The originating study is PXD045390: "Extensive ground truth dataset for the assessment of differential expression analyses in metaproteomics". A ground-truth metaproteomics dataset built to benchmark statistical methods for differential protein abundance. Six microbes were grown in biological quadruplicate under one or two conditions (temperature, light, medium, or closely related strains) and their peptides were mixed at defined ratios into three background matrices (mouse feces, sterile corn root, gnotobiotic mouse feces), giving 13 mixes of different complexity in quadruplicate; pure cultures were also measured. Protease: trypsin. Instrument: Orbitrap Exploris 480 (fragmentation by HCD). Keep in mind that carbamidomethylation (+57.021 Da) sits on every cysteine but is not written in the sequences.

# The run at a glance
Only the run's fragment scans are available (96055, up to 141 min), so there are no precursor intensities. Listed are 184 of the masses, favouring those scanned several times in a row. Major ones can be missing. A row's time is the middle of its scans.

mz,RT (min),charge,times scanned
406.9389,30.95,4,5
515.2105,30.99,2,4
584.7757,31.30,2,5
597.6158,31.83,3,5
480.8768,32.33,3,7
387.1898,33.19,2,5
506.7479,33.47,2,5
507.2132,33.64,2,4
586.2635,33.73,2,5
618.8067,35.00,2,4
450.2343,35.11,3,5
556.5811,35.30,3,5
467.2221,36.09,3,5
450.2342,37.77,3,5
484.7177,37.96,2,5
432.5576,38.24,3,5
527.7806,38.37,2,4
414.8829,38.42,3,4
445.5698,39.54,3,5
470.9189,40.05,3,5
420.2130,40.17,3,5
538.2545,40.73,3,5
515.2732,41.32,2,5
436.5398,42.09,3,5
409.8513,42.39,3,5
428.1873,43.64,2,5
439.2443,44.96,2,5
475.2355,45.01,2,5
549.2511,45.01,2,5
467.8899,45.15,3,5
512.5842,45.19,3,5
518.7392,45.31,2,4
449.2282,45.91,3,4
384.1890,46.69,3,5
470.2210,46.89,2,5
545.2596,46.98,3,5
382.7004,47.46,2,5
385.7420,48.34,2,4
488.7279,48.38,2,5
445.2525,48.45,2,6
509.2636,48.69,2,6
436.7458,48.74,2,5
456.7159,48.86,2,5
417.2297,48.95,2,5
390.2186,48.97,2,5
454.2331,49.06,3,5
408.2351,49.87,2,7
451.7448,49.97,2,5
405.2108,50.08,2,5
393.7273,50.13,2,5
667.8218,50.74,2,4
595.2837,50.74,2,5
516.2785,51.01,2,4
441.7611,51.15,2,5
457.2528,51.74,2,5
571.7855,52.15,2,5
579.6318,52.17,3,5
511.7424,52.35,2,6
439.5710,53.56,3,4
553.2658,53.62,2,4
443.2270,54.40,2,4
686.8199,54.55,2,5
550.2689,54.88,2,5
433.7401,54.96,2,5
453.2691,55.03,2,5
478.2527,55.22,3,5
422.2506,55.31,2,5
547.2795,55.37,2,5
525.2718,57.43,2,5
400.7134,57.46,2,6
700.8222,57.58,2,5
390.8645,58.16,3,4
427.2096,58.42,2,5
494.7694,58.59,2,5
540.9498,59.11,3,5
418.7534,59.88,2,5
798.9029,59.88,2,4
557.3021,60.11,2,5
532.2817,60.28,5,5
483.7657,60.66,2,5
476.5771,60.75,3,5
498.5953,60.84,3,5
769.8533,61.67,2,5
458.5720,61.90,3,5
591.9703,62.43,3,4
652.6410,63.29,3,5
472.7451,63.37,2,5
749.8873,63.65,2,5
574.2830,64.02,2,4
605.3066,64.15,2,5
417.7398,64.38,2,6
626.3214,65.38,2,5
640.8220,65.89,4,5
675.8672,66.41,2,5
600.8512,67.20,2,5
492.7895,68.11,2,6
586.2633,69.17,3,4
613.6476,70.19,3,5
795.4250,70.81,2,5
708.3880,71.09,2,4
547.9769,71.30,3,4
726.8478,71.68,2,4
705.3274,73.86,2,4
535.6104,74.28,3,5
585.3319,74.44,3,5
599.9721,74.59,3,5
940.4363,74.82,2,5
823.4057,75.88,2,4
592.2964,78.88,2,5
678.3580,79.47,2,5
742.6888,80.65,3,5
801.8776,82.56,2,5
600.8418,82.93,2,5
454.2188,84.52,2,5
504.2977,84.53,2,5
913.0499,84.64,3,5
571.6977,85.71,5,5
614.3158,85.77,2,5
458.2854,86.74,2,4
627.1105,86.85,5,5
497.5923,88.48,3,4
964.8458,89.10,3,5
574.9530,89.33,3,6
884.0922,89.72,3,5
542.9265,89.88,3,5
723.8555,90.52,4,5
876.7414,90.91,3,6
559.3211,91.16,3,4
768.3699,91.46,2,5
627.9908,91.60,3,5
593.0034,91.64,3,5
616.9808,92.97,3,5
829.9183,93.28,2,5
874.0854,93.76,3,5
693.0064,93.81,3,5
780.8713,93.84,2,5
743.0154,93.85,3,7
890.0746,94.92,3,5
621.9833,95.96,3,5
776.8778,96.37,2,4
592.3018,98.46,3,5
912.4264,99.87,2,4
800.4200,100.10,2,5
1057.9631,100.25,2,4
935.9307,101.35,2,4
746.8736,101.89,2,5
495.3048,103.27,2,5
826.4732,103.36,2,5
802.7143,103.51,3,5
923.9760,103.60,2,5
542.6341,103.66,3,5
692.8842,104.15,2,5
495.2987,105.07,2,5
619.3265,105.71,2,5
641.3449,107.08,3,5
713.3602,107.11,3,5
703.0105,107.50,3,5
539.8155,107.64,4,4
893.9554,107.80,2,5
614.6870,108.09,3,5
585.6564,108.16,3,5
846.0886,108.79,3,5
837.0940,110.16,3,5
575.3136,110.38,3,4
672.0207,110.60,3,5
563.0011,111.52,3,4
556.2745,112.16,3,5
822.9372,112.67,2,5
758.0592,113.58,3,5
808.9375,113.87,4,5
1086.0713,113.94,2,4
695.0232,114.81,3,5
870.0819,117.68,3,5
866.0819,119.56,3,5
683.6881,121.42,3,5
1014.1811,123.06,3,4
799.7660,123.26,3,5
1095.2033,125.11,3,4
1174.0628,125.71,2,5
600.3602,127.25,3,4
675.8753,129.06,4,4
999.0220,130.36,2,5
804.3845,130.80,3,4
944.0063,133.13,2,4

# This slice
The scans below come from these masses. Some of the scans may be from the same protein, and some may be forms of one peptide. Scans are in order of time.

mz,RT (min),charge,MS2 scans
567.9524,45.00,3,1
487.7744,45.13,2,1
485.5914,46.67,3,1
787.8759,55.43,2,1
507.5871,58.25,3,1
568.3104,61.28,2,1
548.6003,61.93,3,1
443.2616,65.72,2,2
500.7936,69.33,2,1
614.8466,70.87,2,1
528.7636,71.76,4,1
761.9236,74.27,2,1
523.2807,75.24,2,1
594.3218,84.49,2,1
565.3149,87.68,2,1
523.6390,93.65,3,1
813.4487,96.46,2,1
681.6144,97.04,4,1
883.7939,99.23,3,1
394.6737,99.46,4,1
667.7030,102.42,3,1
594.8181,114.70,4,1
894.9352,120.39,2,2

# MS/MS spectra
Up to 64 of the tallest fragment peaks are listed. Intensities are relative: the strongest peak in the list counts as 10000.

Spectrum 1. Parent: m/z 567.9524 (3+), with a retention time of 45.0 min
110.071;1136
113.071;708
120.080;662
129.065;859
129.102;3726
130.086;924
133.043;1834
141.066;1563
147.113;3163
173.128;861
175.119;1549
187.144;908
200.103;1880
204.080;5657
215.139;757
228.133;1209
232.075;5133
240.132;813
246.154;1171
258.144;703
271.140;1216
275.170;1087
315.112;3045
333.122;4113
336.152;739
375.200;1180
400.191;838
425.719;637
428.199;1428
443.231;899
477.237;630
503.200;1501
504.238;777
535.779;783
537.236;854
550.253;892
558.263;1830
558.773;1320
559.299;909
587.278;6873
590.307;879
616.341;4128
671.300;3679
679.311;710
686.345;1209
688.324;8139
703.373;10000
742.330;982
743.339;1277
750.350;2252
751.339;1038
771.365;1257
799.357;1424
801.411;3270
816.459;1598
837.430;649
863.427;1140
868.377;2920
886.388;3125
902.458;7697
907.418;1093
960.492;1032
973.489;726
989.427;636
Best hit: KSGDDPAAGSLSGGNLQK (very strong)
Protein: ATP-binding component of ABC transporter (RL2372, Q1MGQ7, Rhizobium johnstonii)
Peak labels:
129.102 → y1-H2O+
130.086 → y1-NH3+
147.113 → y1+
200.103 → internal AAG
240.132 → internal PAA
258.144 → y2-NH3+
275.170 → y2+
336.152 → b7++
477.237 → y15+++
616.341 → y6+
671.300 → b7+
686.345 → y7-NH3+
703.373 → y7+
742.330 → b8+
771.365 → a9+
799.357 → b9+
816.459 → y8+
868.377 → b10-H2O+
886.388 → b10+
Another precursor seems to contribute: CATITPDEAR (2+), giving y1+ 175.119, b2+ 232.075, y2+ 246.154, b3+ 333.122, y3+ 375.200, y5+ 587.278, y6+ 688.324, y7+ 801.411, y8+ 902.458, y9+ 973.489

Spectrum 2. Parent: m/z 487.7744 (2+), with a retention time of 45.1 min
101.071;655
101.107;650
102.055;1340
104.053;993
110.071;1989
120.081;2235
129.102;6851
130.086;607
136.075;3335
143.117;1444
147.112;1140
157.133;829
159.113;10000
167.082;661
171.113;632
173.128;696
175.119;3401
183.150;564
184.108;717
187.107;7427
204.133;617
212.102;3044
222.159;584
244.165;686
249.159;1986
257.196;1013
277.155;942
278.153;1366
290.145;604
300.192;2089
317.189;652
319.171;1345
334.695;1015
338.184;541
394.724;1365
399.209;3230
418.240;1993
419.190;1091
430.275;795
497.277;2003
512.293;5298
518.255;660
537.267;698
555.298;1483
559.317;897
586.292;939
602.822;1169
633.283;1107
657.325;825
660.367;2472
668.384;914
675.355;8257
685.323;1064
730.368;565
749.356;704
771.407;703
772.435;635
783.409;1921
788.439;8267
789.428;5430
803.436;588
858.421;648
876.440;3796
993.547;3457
Best hit: SVLYISHR (very strong)
Protein: ATP-binding component of ABC transporter (RL2372, Q1MGQ7, Rhizobium johnstonii)
Peak labels:
110.071 → immonium H
136.075 → immonium Y
159.113 → a2+
175.119 → y1+
187.107 → b2+
249.159 → internal LY-CO
277.155 → internal LY
300.192 → b3+
338.184 → y5++
394.724 → y6++
399.209 → y3+
512.293 → y4+
675.355 → y5+
771.407 → y6-NH3+
788.439 → y6+
Another precursor seems to contribute: KKPNPIDIHVGSR (3+), giving b2+ 257.196, y3+ 319.171, y4+ 418.240, y5+ 555.298, y6+ 668.384, y7+ 783.409, y9+ 993.547

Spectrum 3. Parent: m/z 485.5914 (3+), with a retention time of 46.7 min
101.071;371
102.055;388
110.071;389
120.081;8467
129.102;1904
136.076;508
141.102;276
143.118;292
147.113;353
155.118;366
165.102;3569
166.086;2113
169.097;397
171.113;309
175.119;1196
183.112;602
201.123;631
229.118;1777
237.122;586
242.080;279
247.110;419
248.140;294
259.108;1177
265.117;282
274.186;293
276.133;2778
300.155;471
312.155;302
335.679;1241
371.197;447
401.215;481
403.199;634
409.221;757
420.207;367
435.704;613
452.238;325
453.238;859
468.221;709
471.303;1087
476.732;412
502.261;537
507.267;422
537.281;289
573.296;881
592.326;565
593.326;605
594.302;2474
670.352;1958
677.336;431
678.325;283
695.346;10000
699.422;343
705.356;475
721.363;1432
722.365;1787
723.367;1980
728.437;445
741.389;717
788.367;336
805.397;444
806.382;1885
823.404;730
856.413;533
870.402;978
Best hit: no confident match
Some peaks fit a peptide that may have been co-isolated: FQTGQSFR (2+), giving y1+ 175.119, b2+ 276.133, y3+ 409.221, y4+ 537.281, y5+ 594.302, y6+ 695.346, y7+ 823.404

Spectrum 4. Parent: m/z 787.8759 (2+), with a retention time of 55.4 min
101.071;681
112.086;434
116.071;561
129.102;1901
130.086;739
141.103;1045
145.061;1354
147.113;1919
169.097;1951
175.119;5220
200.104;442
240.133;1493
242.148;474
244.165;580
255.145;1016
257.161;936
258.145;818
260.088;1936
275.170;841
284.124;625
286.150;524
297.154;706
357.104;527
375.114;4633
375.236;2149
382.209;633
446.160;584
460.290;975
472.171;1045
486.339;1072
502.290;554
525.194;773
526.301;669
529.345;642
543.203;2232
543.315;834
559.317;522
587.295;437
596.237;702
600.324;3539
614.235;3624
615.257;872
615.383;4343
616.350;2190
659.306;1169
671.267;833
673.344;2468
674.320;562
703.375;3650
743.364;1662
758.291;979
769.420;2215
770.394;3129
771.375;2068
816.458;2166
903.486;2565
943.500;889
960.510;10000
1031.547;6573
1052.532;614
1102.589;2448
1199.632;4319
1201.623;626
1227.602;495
Best hit: SGDDPAAGSLSGGNLQK at M+1 (very strong)
Protein: ATP-binding component of ABC transporter (RL2372, Q1MGQ7, Rhizobium johnstonii)
Peak labels:
101.071 → immonium Q
129.102 → y1-H2O+
130.086 → y1-NH3+
141.103 → internal PA-CO
145.061 → b2+
147.113 → y1+
169.097 → internal PA
200.104 → internal AAG
240.133 → internal PAA
242.148 → internal LQ
257.161 → y2-H2O+
258.145 → y2-NH3+
260.088 → b3+
275.170 → y2+
284.124 → internal DPA
297.154 → internal PAAG
357.104 → b4-H2O+
375.114 → b4+
472.171 → b5+
502.290 → y4+
525.194 → b6-H2O+
543.203 → b6+
559.317 → y5+
596.237 → b7-H2O+
600.324 → y13++
614.235 → b7+
616.350 → y6+
671.267 → b8+
703.375 → y7+
758.291 → b9+
816.458 → y8+
903.486 → y9+
943.500 → y10-NH3+
960.510 → y10+
1031.547 → y11+
1102.589 → y12+
1199.632 → y13+

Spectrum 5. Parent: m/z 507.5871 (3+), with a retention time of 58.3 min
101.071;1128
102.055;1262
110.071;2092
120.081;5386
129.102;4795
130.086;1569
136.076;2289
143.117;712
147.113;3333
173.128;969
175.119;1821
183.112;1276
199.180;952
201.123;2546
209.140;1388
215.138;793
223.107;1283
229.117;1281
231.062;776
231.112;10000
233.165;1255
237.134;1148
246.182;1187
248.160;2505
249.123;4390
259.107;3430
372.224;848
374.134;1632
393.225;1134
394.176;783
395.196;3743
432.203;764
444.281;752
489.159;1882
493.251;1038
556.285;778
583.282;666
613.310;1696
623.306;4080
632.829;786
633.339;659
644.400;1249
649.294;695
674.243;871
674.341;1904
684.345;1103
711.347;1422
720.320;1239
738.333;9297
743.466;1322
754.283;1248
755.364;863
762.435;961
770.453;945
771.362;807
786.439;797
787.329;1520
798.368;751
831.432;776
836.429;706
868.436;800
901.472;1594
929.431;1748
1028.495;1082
Best hit: VGAQHVMNAGYFAR (very strong)
Protein: Putative pyruvate, phosphate dikinase regulatory protein (RL0001, Q1MNF6, Rhizobium johnstonii) (or a close relative)
Peak labels:
101.071 → immonium Q
110.071 → immonium H
120.081 → immonium F
129.102 → a2+
136.076 → immonium Y
175.119 → y1+
393.225 → y3+
493.251 → b5+
556.285 → y4+
583.282 → y10++
613.310 → y5+
684.345 → y6+
711.347 → y13++
929.431 → y8+
1028.495 → y9+

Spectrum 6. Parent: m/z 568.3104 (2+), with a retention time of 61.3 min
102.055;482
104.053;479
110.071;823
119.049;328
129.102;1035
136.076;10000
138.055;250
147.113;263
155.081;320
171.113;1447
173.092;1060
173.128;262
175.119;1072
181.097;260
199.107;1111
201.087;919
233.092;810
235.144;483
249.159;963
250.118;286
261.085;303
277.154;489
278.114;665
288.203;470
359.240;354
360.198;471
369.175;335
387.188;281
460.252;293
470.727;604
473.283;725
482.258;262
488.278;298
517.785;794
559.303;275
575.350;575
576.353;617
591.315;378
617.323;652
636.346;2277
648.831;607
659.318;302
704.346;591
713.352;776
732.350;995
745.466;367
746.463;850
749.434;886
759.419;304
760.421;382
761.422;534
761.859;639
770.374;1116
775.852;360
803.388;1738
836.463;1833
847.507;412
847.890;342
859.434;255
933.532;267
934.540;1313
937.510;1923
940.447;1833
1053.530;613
Best hit: TPTSIYLANR (very strong)
Protein: Putative pyruvate, phosphate dikinase regulatory protein (RL0001, Q1MNF6, Rhizobium johnstonii) (or a close relative)
Peak labels:
136.076 → immonium Y
171.113 → a2+
175.119 → y1+
181.097 → b2-H2O+
199.107 → b2+
249.159 → internal IY-CO
277.154 → internal IY
360.198 → y3+
369.175 → b4-H2O+
387.188 → b4+
460.252 → y8-H2O++
473.283 → y4+
482.258 → b5-H2O+
517.785 → y9++
559.303 → p-H2O++
636.346 → y5+
749.434 → y6+
836.463 → y7+
937.510 → y8+

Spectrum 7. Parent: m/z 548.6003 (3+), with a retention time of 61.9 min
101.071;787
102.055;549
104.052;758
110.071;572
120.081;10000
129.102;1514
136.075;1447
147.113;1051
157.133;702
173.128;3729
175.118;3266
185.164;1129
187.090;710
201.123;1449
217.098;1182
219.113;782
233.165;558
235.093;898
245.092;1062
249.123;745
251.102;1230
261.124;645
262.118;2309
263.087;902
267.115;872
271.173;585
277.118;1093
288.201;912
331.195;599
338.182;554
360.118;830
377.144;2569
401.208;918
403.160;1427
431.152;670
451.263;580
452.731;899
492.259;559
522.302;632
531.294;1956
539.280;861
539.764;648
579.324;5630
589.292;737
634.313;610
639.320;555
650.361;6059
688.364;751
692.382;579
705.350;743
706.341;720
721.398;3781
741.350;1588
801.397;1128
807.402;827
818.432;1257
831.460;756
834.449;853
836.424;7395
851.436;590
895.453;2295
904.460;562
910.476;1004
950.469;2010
Best hit: MMVGSEVATVTHPER (strong)
Protein: ATP-binding component of ABC transporter (RL2372, Q1MGQ7, Rhizobium johnstonii)
Peak labels:
102.055 → immonium E
104.052 → immonium M
110.071 → immonium H
175.118 → y1+
235.093 → a2+
261.124 → y4-NH3++
263.087 → b2+
639.320 → y5+
910.476 → y8+
Another precursor seems to contribute: FNDAAGALYR (2+), giving b2+ 262.118, y2+ 338.182, b3+ 377.144, y3+ 451.263, y4+ 522.302, y5+ 579.324, y6+ 650.361, y7+ 721.398, y8+ 836.424, y9+ 950.469

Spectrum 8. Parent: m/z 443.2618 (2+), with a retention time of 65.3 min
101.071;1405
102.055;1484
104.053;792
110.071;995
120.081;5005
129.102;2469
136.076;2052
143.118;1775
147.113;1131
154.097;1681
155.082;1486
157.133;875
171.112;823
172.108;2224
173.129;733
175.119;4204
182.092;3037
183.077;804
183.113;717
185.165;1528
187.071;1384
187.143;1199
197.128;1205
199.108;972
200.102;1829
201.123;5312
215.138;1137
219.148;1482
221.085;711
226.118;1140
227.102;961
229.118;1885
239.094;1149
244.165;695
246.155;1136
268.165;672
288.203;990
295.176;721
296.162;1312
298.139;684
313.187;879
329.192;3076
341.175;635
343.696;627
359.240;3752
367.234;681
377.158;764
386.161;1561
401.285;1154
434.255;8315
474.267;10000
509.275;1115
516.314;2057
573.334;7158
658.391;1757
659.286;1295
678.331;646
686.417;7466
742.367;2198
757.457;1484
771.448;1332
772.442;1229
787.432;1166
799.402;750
Best hit: QALVDLAR (very strong)
Protein: ATP-binding component of ABC transporter (RL2372, Q1MGQ7, Rhizobium johnstonii)
Peak labels:
101.071 → a1+
172.108 → a2+
175.119 → y1+
182.092 → b2-H2O+
183.077 → b2-NH3+
200.102 → b2+
201.123 → internal DL-CO
229.118 → internal DL
246.155 → y2+
295.176 → b3-H2O+
296.162 → b3-NH3+
313.187 → b3+
359.240 → y3+
434.255 → p-H2O++
474.267 → y4+
509.275 → b5-H2O+
573.334 → y5+
686.417 → y6+
757.457 → y7+

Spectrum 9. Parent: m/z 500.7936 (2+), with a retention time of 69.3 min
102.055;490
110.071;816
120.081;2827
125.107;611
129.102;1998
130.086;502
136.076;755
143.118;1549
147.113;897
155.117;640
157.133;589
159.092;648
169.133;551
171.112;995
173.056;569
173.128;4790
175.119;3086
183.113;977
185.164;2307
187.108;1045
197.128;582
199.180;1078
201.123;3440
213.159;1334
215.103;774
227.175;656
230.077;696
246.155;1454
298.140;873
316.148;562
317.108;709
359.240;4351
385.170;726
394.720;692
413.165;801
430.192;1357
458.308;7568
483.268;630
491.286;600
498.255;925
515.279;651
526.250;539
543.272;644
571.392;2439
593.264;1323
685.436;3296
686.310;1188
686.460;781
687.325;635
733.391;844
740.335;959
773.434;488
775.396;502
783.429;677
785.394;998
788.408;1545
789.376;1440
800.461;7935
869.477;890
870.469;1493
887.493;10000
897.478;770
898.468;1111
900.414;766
Best hit: LSDNLVLAR (very strong)
Protein: ATP-binding component of ABC transporter (RL2372, Q1MGQ7, Rhizobium johnstonii)
Peak labels:
173.128 → a2+
175.119 → y1+
183.113 → b2-H2O+
185.164 → internal LV-CO
201.123 → b2+
213.159 → internal LV
230.077 → internal DN
246.155 → y2+
298.140 → b3-H2O+
316.148 → b3+
317.108 → internal SDN
359.240 → y3+
413.165 → b4-NH3+
430.192 → b4+
458.308 → y4+
515.279 → a5+
526.250 → b5-NH3+
543.272 → b5+
571.392 → y5+
685.436 → y6+
783.429 → y7-NH3+
800.461 → y7+
869.477 → y8-H2O+
870.469 → y8-NH3+
887.493 → y8+

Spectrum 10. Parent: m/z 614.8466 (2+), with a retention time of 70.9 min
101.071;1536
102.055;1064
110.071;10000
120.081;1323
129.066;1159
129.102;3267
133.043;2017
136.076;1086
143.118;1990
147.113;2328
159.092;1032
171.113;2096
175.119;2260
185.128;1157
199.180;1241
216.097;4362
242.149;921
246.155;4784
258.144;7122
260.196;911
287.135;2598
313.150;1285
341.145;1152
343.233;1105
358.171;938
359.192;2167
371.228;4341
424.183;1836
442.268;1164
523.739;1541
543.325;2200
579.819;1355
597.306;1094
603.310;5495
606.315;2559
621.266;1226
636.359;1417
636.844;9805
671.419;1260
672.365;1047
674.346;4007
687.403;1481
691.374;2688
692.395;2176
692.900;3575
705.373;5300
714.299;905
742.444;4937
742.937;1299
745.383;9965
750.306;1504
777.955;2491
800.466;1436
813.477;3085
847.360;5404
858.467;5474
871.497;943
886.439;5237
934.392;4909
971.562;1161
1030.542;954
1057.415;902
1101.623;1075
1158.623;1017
Best hit: SGLLIAAPSSGAGK (strong)
Protein: Hydrogenobyrinate a,c-diamide synthase (cobB, Q1MFG1, Rhizobium johnstonii)
Peak labels:
129.102 → y1-H2O+
147.113 → y1+
216.097 → internal SGA
258.144 → b3+
343.233 → a4+
371.228 → b4+
603.310 → y7+
674.346 → y8+
745.383 → y9+
858.467 → y10+

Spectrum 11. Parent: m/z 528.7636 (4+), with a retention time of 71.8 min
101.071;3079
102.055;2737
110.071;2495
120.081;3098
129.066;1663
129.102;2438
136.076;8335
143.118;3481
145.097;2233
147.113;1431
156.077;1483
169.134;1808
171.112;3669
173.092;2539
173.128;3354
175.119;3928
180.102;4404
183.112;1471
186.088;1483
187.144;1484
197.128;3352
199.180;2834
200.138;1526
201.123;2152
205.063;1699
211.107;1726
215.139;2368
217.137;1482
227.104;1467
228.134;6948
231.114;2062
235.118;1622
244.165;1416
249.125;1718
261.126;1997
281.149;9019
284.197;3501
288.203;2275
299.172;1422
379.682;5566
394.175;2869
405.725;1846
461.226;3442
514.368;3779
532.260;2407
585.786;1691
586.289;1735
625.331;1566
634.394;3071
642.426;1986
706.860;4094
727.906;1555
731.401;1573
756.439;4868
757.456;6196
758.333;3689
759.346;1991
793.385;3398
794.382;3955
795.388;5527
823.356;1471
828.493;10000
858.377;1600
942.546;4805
Best hit: IGLLMGGLHESSSAPEAPHAH at M+1 (strong)
Protein: ATP-binding component of ABC transporter (RL2372, Q1MGQ7, Rhizobium johnstonii)
Peak labels:
102.055 → immonium E
110.071 → immonium H
143.118 → a2+
156.077 → y1+
171.112 → b2+
231.114 → y4++
284.197 → b3+
379.682 → y7++
461.226 → y4+
532.260 → y5+

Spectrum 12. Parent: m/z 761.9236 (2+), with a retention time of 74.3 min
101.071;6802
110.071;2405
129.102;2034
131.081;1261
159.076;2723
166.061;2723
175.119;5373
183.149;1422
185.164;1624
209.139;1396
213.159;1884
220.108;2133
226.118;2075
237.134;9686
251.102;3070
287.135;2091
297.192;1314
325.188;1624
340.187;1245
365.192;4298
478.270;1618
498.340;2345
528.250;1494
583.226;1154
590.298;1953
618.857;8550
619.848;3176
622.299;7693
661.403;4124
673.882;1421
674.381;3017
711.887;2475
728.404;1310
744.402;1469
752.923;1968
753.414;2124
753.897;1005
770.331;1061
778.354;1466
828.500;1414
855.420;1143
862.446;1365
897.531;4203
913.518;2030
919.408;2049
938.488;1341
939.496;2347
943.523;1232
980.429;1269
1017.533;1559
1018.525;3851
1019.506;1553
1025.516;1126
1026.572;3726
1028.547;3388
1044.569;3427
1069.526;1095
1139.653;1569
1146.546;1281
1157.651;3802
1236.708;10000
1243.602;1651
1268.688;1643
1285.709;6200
Best hit: SAQPIEHVYPLIR (very strong)
Protein: Putative pyruvate, phosphate dikinase regulatory protein (RL0001, Q1MNF6, Rhizobium johnstonii) (or a close relative)
Peak labels:
101.071 → immonium Q
110.071 → immonium H
131.081 → a2+
159.076 → b2+
175.119 → y1+
287.135 → b3+
340.187 → internal PIE
498.340 → y4+
618.857 → y10++
661.403 → y5+
673.882 → y11-H2O++
674.381 → y11-NH3++
752.923 → p-H2O++
753.414 → p-NH3++
862.446 → b8+
897.531 → y7+
1026.572 → y8+
1139.653 → y9+
1236.708 → y10+
Another precursor seems to contribute: VHQLTDAEVLQIR (2+), giving b2+ 237.134, b3+ 365.192, y8+ 943.523, y9+ 1044.569, y10+ 1157.651, y11+ 1285.709

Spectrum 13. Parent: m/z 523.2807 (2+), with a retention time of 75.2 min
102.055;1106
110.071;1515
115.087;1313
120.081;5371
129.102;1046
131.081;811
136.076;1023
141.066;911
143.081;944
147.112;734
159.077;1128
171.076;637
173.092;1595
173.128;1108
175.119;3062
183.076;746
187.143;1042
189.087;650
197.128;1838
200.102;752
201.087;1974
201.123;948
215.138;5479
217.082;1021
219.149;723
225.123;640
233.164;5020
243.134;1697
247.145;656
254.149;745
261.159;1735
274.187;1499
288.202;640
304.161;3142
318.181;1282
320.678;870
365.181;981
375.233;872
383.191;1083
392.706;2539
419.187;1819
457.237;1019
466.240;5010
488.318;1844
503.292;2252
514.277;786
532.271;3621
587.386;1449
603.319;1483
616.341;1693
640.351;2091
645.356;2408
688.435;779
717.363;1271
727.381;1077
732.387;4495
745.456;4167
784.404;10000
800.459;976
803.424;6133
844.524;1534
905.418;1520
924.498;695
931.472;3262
Best hit: ELASLIDER (very strong)
Protein: Putative pyruvate, phosphate dikinase regulatory protein (RL0001, Q1MNF6, Rhizobium johnstonii) (or a close relative)
Peak labels:
102.055 → a1+
175.119 → y1+
215.138 → a2+
225.123 → b2-H2O+
243.134 → b2+
304.161 → y2+
383.191 → b4-H2O+
419.187 → y3+
532.271 → y4+
645.356 → y5+
732.387 → y6+
803.424 → y7+

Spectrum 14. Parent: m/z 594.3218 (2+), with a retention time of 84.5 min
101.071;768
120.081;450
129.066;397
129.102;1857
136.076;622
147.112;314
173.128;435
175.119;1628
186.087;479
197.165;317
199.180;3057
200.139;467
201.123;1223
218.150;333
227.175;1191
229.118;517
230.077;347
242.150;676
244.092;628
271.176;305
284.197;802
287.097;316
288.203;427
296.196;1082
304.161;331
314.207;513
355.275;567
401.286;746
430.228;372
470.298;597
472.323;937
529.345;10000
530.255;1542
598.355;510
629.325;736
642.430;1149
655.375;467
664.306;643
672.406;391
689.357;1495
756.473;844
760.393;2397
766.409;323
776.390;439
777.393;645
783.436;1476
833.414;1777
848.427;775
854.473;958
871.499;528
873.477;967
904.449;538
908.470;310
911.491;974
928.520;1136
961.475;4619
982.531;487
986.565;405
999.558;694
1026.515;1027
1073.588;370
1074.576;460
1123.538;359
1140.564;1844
Best hit: LLGAGFVPEER (very strong)
Protein: ATP-binding component of ABC transporter (RL2372, Q1MGQ7, Rhizobium johnstonii)
Peak labels:
120.081 → immonium F
175.119 → y1+
186.087 → internal GAG
199.180 → a2+
227.175 → b2+
242.150 → internal LGA
284.197 → b3+
304.161 → y2+
530.255 → y4+
629.325 → y5+
776.390 → y6+
833.414 → y7+
904.449 → y8+
961.475 → y9+
Another precursor seems to contribute: KLLDQGQAGDNIGALIR (3+), giving y2+ 288.203, y3+ 401.286, b4+ 470.298, y4+ 472.323, y5+ 529.345, b5+ 598.355, y6+ 642.430, b6+ 655.375, y7+ 756.473, b7+ 783.436, b8+ 854.473, y8+ 871.499, b9+ 911.491, y9+ 928.520, y10+ 999.558, b10+ 1026.515, b11+ 1140.564

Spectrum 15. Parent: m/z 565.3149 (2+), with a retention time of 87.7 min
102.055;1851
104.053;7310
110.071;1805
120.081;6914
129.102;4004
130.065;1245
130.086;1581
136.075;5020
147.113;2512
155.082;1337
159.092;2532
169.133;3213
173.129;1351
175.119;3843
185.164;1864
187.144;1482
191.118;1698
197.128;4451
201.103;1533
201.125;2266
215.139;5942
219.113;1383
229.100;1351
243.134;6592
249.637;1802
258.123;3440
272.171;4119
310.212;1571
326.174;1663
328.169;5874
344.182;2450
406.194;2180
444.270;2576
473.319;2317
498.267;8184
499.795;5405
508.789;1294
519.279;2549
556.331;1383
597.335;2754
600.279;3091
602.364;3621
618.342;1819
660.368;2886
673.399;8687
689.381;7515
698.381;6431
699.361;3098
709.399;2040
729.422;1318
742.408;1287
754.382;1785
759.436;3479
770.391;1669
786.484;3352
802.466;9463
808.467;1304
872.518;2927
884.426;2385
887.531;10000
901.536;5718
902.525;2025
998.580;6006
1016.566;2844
Best hit: MPVIAVIGSDK (very strong)
Protein: Hydrogenobyrinate a,c-diamide synthase (cobB, Q1MFG1, Rhizobium johnstonii)
Peak labels:
104.053 → immonium M
129.102 → y1-H2O+
130.086 → y1-NH3+
147.113 → y1+
201.103 → a2+
229.100 → b2+
310.212 → internal PVI
328.169 → b3+
406.194 → y4+
499.795 → y10++
519.279 → y5+
618.342 → y6+
689.381 → y7+
802.466 → y8+
901.536 → y9+
998.580 → y10+
Another precursor seems to contribute: M(ox)PLNQVANITVPEPR (3+), giving y1+ 175.119, y2+ 272.171, y4+ 498.267, y5+ 597.335, b5+ 600.279, y6+ 698.381, b7+ 770.391, b8+ 884.426

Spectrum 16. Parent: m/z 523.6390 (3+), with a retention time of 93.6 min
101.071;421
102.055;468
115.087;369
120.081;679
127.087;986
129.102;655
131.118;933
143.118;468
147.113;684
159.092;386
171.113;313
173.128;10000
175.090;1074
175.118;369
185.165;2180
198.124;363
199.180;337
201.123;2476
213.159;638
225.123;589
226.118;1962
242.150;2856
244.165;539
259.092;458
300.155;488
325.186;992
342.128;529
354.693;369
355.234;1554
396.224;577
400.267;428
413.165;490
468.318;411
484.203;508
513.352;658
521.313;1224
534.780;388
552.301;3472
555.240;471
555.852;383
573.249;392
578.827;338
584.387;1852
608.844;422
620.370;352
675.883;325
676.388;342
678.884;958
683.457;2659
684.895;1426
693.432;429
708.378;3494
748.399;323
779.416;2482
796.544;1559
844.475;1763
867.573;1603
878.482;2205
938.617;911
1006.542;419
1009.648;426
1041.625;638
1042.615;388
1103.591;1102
Best hit: SIEETAAAIVALRPK (very strong)
Protein: Putative pyruvate, phosphate dikinase regulatory protein (RL0001, Q1MNF6, Rhizobium johnstonii) (or a close relative)
Peak labels:
102.055 → immonium E
129.102 → y1-H2O+
147.113 → y1+
173.128 → a2+
201.123 → b2+
244.165 → y2+
355.234 → internal AAIV
400.267 → y3+
513.352 → y4+
555.852 → y11++
584.387 → y5+
620.370 → y12++
675.883 → y13-H2O++
676.388 → y13-NH3++
683.457 → y6+
684.895 → y13++
796.544 → y7+
867.573 → y8+
938.617 → y9+
1009.648 → y10+

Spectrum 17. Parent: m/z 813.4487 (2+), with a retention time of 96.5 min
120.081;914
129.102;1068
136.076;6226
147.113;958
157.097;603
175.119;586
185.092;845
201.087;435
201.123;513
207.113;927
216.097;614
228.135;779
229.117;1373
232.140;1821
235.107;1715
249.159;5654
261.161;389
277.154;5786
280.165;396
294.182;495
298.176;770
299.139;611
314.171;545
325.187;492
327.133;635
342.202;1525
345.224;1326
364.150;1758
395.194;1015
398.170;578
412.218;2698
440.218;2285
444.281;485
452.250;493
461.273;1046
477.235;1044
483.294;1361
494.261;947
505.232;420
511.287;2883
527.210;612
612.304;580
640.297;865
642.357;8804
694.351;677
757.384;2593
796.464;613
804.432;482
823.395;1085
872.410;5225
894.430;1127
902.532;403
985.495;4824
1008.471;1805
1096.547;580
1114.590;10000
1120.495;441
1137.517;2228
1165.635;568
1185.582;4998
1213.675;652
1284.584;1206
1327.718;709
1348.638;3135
Best hit: SPLNVPDSGALLSVQK at M+1 (strong)
Protein: ATP-binding component of ABC transporter (RL2372, Q1MGQ7, Rhizobium johnstonii)
Peak labels:
129.102 → y1-H2O+
147.113 → y1+
157.097 → a2+
185.092 → b2+
216.097 → internal SGA
280.165 → b3-H2O+
298.176 → b3+
325.187 → internal PLN
395.194 → b4-NH3+
412.218 → b4+
461.273 → y4+
483.294 → a5+
494.261 → b5-NH3+
511.287 → b5+
804.432 → p-NH3++
902.532 → y9+
1213.675 → y12+
1327.718 → y13+

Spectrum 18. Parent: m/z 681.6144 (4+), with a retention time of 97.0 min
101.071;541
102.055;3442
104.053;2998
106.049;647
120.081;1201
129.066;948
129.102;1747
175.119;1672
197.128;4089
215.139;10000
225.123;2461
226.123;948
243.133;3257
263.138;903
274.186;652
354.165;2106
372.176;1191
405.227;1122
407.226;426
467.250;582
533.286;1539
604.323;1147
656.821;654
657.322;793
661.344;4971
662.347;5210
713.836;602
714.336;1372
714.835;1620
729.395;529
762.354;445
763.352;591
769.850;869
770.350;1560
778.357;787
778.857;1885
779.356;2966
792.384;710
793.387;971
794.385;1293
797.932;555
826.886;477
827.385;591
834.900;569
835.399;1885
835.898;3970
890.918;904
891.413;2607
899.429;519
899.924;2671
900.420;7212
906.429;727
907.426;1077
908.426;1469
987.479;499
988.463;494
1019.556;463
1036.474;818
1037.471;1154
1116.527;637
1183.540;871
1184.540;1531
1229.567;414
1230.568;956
Best hit: unassigned
Some peaks fit a peptide that may have been co-isolated: EIELEDKFENMGAQMVR (3+), giving y1+ 175.119, b2+ 243.133, y2+ 274.186, b3+ 372.176, y3+ 405.227, y4+ 533.286, y5+ 604.323, y6+ 661.344, y7+ 792.384, y8+ 906.429

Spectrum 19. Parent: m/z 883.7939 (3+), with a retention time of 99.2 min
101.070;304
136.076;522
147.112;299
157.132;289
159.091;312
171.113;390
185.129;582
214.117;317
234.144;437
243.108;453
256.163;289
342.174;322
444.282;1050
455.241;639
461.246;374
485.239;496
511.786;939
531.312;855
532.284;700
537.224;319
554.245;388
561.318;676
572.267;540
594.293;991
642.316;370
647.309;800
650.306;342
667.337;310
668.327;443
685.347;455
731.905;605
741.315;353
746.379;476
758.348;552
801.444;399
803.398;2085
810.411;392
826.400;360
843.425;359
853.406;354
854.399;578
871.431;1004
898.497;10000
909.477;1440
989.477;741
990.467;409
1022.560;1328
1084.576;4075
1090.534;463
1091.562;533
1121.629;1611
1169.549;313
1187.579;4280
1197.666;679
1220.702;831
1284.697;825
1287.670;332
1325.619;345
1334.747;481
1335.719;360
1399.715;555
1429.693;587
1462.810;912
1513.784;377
Best hit: ELDRQPAVLVVNQPTWGVDAGAASR (very strong)
Protein: ATP-binding component of ABC transporter (RL2372, Q1MGQ7, Rhizobium johnstonii)
Peak labels:
101.070 → immonium Q
159.091 → immonium W
171.113 → internal AV
214.117 → internal VN
243.108 → internal NQ
455.241 → b8++
461.246 → y5+
511.786 → b9++
532.284 → y6+
561.318 → b10++
594.293 → y12++
642.316 → b5+
647.309 → y7+
731.905 → b13++
746.379 → y8+
803.398 → y9+
810.411 → b7+
909.477 → b8+
989.477 → y10+
1022.560 → b9+
1090.534 → y11+
1121.629 → b10+
1187.579 → y12+
1220.702 → b11+
1334.747 → b12+
1429.693 → y14+
1462.810 → b13+

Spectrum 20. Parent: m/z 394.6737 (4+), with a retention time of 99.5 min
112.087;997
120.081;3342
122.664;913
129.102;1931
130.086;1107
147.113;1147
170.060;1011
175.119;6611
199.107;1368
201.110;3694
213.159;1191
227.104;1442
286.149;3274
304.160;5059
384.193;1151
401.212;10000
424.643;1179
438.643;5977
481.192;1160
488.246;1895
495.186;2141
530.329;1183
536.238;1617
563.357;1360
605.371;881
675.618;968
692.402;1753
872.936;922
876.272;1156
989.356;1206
Best hit: none found

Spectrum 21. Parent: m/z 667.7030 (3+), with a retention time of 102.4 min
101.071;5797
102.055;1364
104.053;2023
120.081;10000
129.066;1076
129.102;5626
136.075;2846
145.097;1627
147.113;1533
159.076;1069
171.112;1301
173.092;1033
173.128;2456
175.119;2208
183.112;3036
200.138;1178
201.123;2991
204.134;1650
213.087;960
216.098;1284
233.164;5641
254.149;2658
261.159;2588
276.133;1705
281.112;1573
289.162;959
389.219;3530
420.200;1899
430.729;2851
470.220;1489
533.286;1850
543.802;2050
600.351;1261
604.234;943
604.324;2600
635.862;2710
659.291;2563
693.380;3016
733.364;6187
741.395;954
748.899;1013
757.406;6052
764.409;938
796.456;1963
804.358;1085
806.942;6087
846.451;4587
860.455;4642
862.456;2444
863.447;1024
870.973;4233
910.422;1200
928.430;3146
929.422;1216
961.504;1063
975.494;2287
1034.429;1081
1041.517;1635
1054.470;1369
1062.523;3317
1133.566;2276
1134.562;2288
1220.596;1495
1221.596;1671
Best hit: LFQVQDALGTDLGAAGLRR (strong)
Protein: Hydrogenobyrinate a,c-diamide synthase (cobB, Q1MFG1, Rhizobium johnstonii)
Peak labels:
101.071 → immonium Q
120.081 → immonium F
175.119 → y1+
233.164 → a2+
261.159 → b2+
389.219 → b3+
543.802 → y11++
600.351 → y12++
635.862 → y13++
693.380 → y14++
748.899 → y15-NH3++
757.406 → y15++
806.942 → y16++
862.456 → y17-NH3++
870.973 → y17++
Another precursor seems to contribute: LSASEIEALMNR (2+), giving b2+ 201.123, y2+ 289.162, y3+ 420.200, y4+ 533.286, y5+ 604.324, y6+ 733.364, y7+ 846.451, y8+ 975.494, y9+ 1062.523, y10+ 1133.566, y11+ 1220.596

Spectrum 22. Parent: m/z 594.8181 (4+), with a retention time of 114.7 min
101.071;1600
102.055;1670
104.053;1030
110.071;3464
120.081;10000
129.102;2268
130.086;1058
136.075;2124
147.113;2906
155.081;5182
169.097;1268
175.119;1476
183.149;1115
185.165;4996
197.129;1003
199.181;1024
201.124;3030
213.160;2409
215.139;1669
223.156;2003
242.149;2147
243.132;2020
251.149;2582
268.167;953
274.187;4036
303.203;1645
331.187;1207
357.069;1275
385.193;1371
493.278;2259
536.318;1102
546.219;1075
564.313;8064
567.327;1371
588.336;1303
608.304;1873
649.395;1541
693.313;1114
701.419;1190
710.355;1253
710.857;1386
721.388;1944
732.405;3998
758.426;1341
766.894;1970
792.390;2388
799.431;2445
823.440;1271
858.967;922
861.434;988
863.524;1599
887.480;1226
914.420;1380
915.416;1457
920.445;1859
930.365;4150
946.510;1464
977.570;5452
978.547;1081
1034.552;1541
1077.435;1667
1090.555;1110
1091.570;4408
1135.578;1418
Best hit: no peptide assigned
Some peaks fit a peptide that may have been co-isolated: HIIEAPAIIFHSQQALQDAFK (4+), giving y1+ 147.113, b2+ 251.149, b4+ 493.278, b5+ 564.313, y5+ 608.304, y6+ 721.388, b7+ 732.405, y10+ 1135.578

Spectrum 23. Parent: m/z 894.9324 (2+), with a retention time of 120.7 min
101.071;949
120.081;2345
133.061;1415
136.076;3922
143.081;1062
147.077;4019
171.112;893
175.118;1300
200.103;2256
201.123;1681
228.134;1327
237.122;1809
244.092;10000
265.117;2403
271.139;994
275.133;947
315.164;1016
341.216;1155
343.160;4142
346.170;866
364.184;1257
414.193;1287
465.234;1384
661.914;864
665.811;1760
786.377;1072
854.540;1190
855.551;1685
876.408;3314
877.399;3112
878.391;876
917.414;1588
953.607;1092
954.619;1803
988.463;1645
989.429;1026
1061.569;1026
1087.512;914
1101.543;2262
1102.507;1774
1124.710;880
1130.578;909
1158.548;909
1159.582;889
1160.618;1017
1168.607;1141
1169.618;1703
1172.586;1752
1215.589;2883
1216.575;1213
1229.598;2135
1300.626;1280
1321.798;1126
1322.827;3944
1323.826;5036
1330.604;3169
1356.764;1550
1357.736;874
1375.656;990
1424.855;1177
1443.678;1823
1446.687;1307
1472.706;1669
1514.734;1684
Best hit: DQVAGSYMHLIDLAGAAG (very strong)
Protein: Hydrogenobyrinate a,c-diamide synthase (cobB, Q1MFG1, Rhizobium johnstonii)
Peak labels:
101.071 → immonium Q
136.076 → immonium Y
147.077 → y2+
200.103 → y3-H2O+
228.134 → internal VAG
244.092 → b2+
271.139 → internal AGAA
275.133 → y4+
315.164 → a3+
343.160 → b3+
346.170 → y5+
414.193 → b4+
665.811 → b12++
786.377 → b15++
989.429 → b9+
1102.507 → b10+
1215.589 → b11+
1300.626 → y13-H2O+
1330.604 → b12+
1375.656 → y14+
1443.678 → b13+
1446.687 → y15+
1514.734 → b14+
Another precursor seems to contribute: TYVTPTGLVITPLLAAR (2+), giving y1+ 175.118, b2+ 265.117, b3+ 364.184, b4+ 465.234, y8+ 854.540, y9+ 953.607, b13+ 1356.764

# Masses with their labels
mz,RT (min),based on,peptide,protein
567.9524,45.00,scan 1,KSGDDPAAGSLSGGNLQK,ATP-binding component of ABC transporter (Q1MGQ7)
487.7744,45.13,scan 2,SVLYISHR,ATP-binding component of ABC transporter (Q1MGQ7)
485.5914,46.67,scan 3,no label,-
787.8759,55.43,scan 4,SGDDPAAGSLSGGNLQK at M+1,ATP-binding component of ABC transporter (Q1MGQ7)
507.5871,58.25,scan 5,VGAQHVMNAGYFAR,RL0001 (or a close relative)
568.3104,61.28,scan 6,TPTSIYLANR,RL0001 (or a close relative)
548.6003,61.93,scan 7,MMVGSEVATVTHPER,ATP-binding component of ABC transporter (Q1MGQ7)
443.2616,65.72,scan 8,QALVDLAR,ATP-binding component of ABC transporter (Q1MGQ7)
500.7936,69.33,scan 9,LSDNLVLAR,ATP-binding component of ABC transporter (Q1MGQ7)
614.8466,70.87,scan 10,SGLLIAAPSSGAGK,cobB
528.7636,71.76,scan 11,IGLLMGGLHESSSAPEAPHAH at M+1,ATP-binding component of ABC transporter (Q1MGQ7)
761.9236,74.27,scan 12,SAQPIEHVYPLIR,RL0001 (or a close relative)
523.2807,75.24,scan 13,ELASLIDER,RL0001 (or a close relative)
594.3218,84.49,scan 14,LLGAGFVPEER,ATP-binding component of ABC transporter (Q1MGQ7)
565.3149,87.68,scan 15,MPVIAVIGSDK,cobB
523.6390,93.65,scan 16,SIEETAAAIVALRPK,RL0001 (or a close relative)
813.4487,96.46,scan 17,SPLNVPDSGALLSVQK at M+1,ATP-binding component of ABC transporter (Q1MGQ7)
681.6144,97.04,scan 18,no label,-
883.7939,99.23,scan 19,ELDRQPAVLVVNQPTWGVDAGAASR,ATP-binding component of ABC transporter (Q1MGQ7)
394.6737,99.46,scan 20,no label,-
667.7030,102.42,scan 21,LFQVQDALGTDLGAAGLRR,cobB
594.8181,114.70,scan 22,no label,-
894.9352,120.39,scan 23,DQVAGSYMHLIDLAGAAG,cobB

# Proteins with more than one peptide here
- Scans 1, 2, 4, 7, 8, 9, 11, 14, 17 and 19: 10 peptides of ATP-binding component of ABC transporter (RL2372, Q1MGQ7, Rhizobium johnstonii). These scans cover residues 2-17, 196-203, 239-253, 337-347, 358-366, 401-418, 424-448, 451-458 and 502-522 of its 522 residues.
- Scans 5, 6, 12, 13 and 16: 5 peptides of Putative pyruvate, phosphate dikinase regulatory protein (RL0001, Q1MNF6, Rhizobium johnstonii). These scans cover residues 34-46, 73-81, 112-125, 160-169 and 257-271 of its 273 residues. Each could also come from a close relative.
- Scans 10, 15, 21 and 23: 4 peptides of Hydrogenobyrinate a,c-diamide synthase (cobB, Q1MFG1, Rhizobium johnstonii). These scans cover residues 2-15, 168-178 and 399-435 of its 435 residues.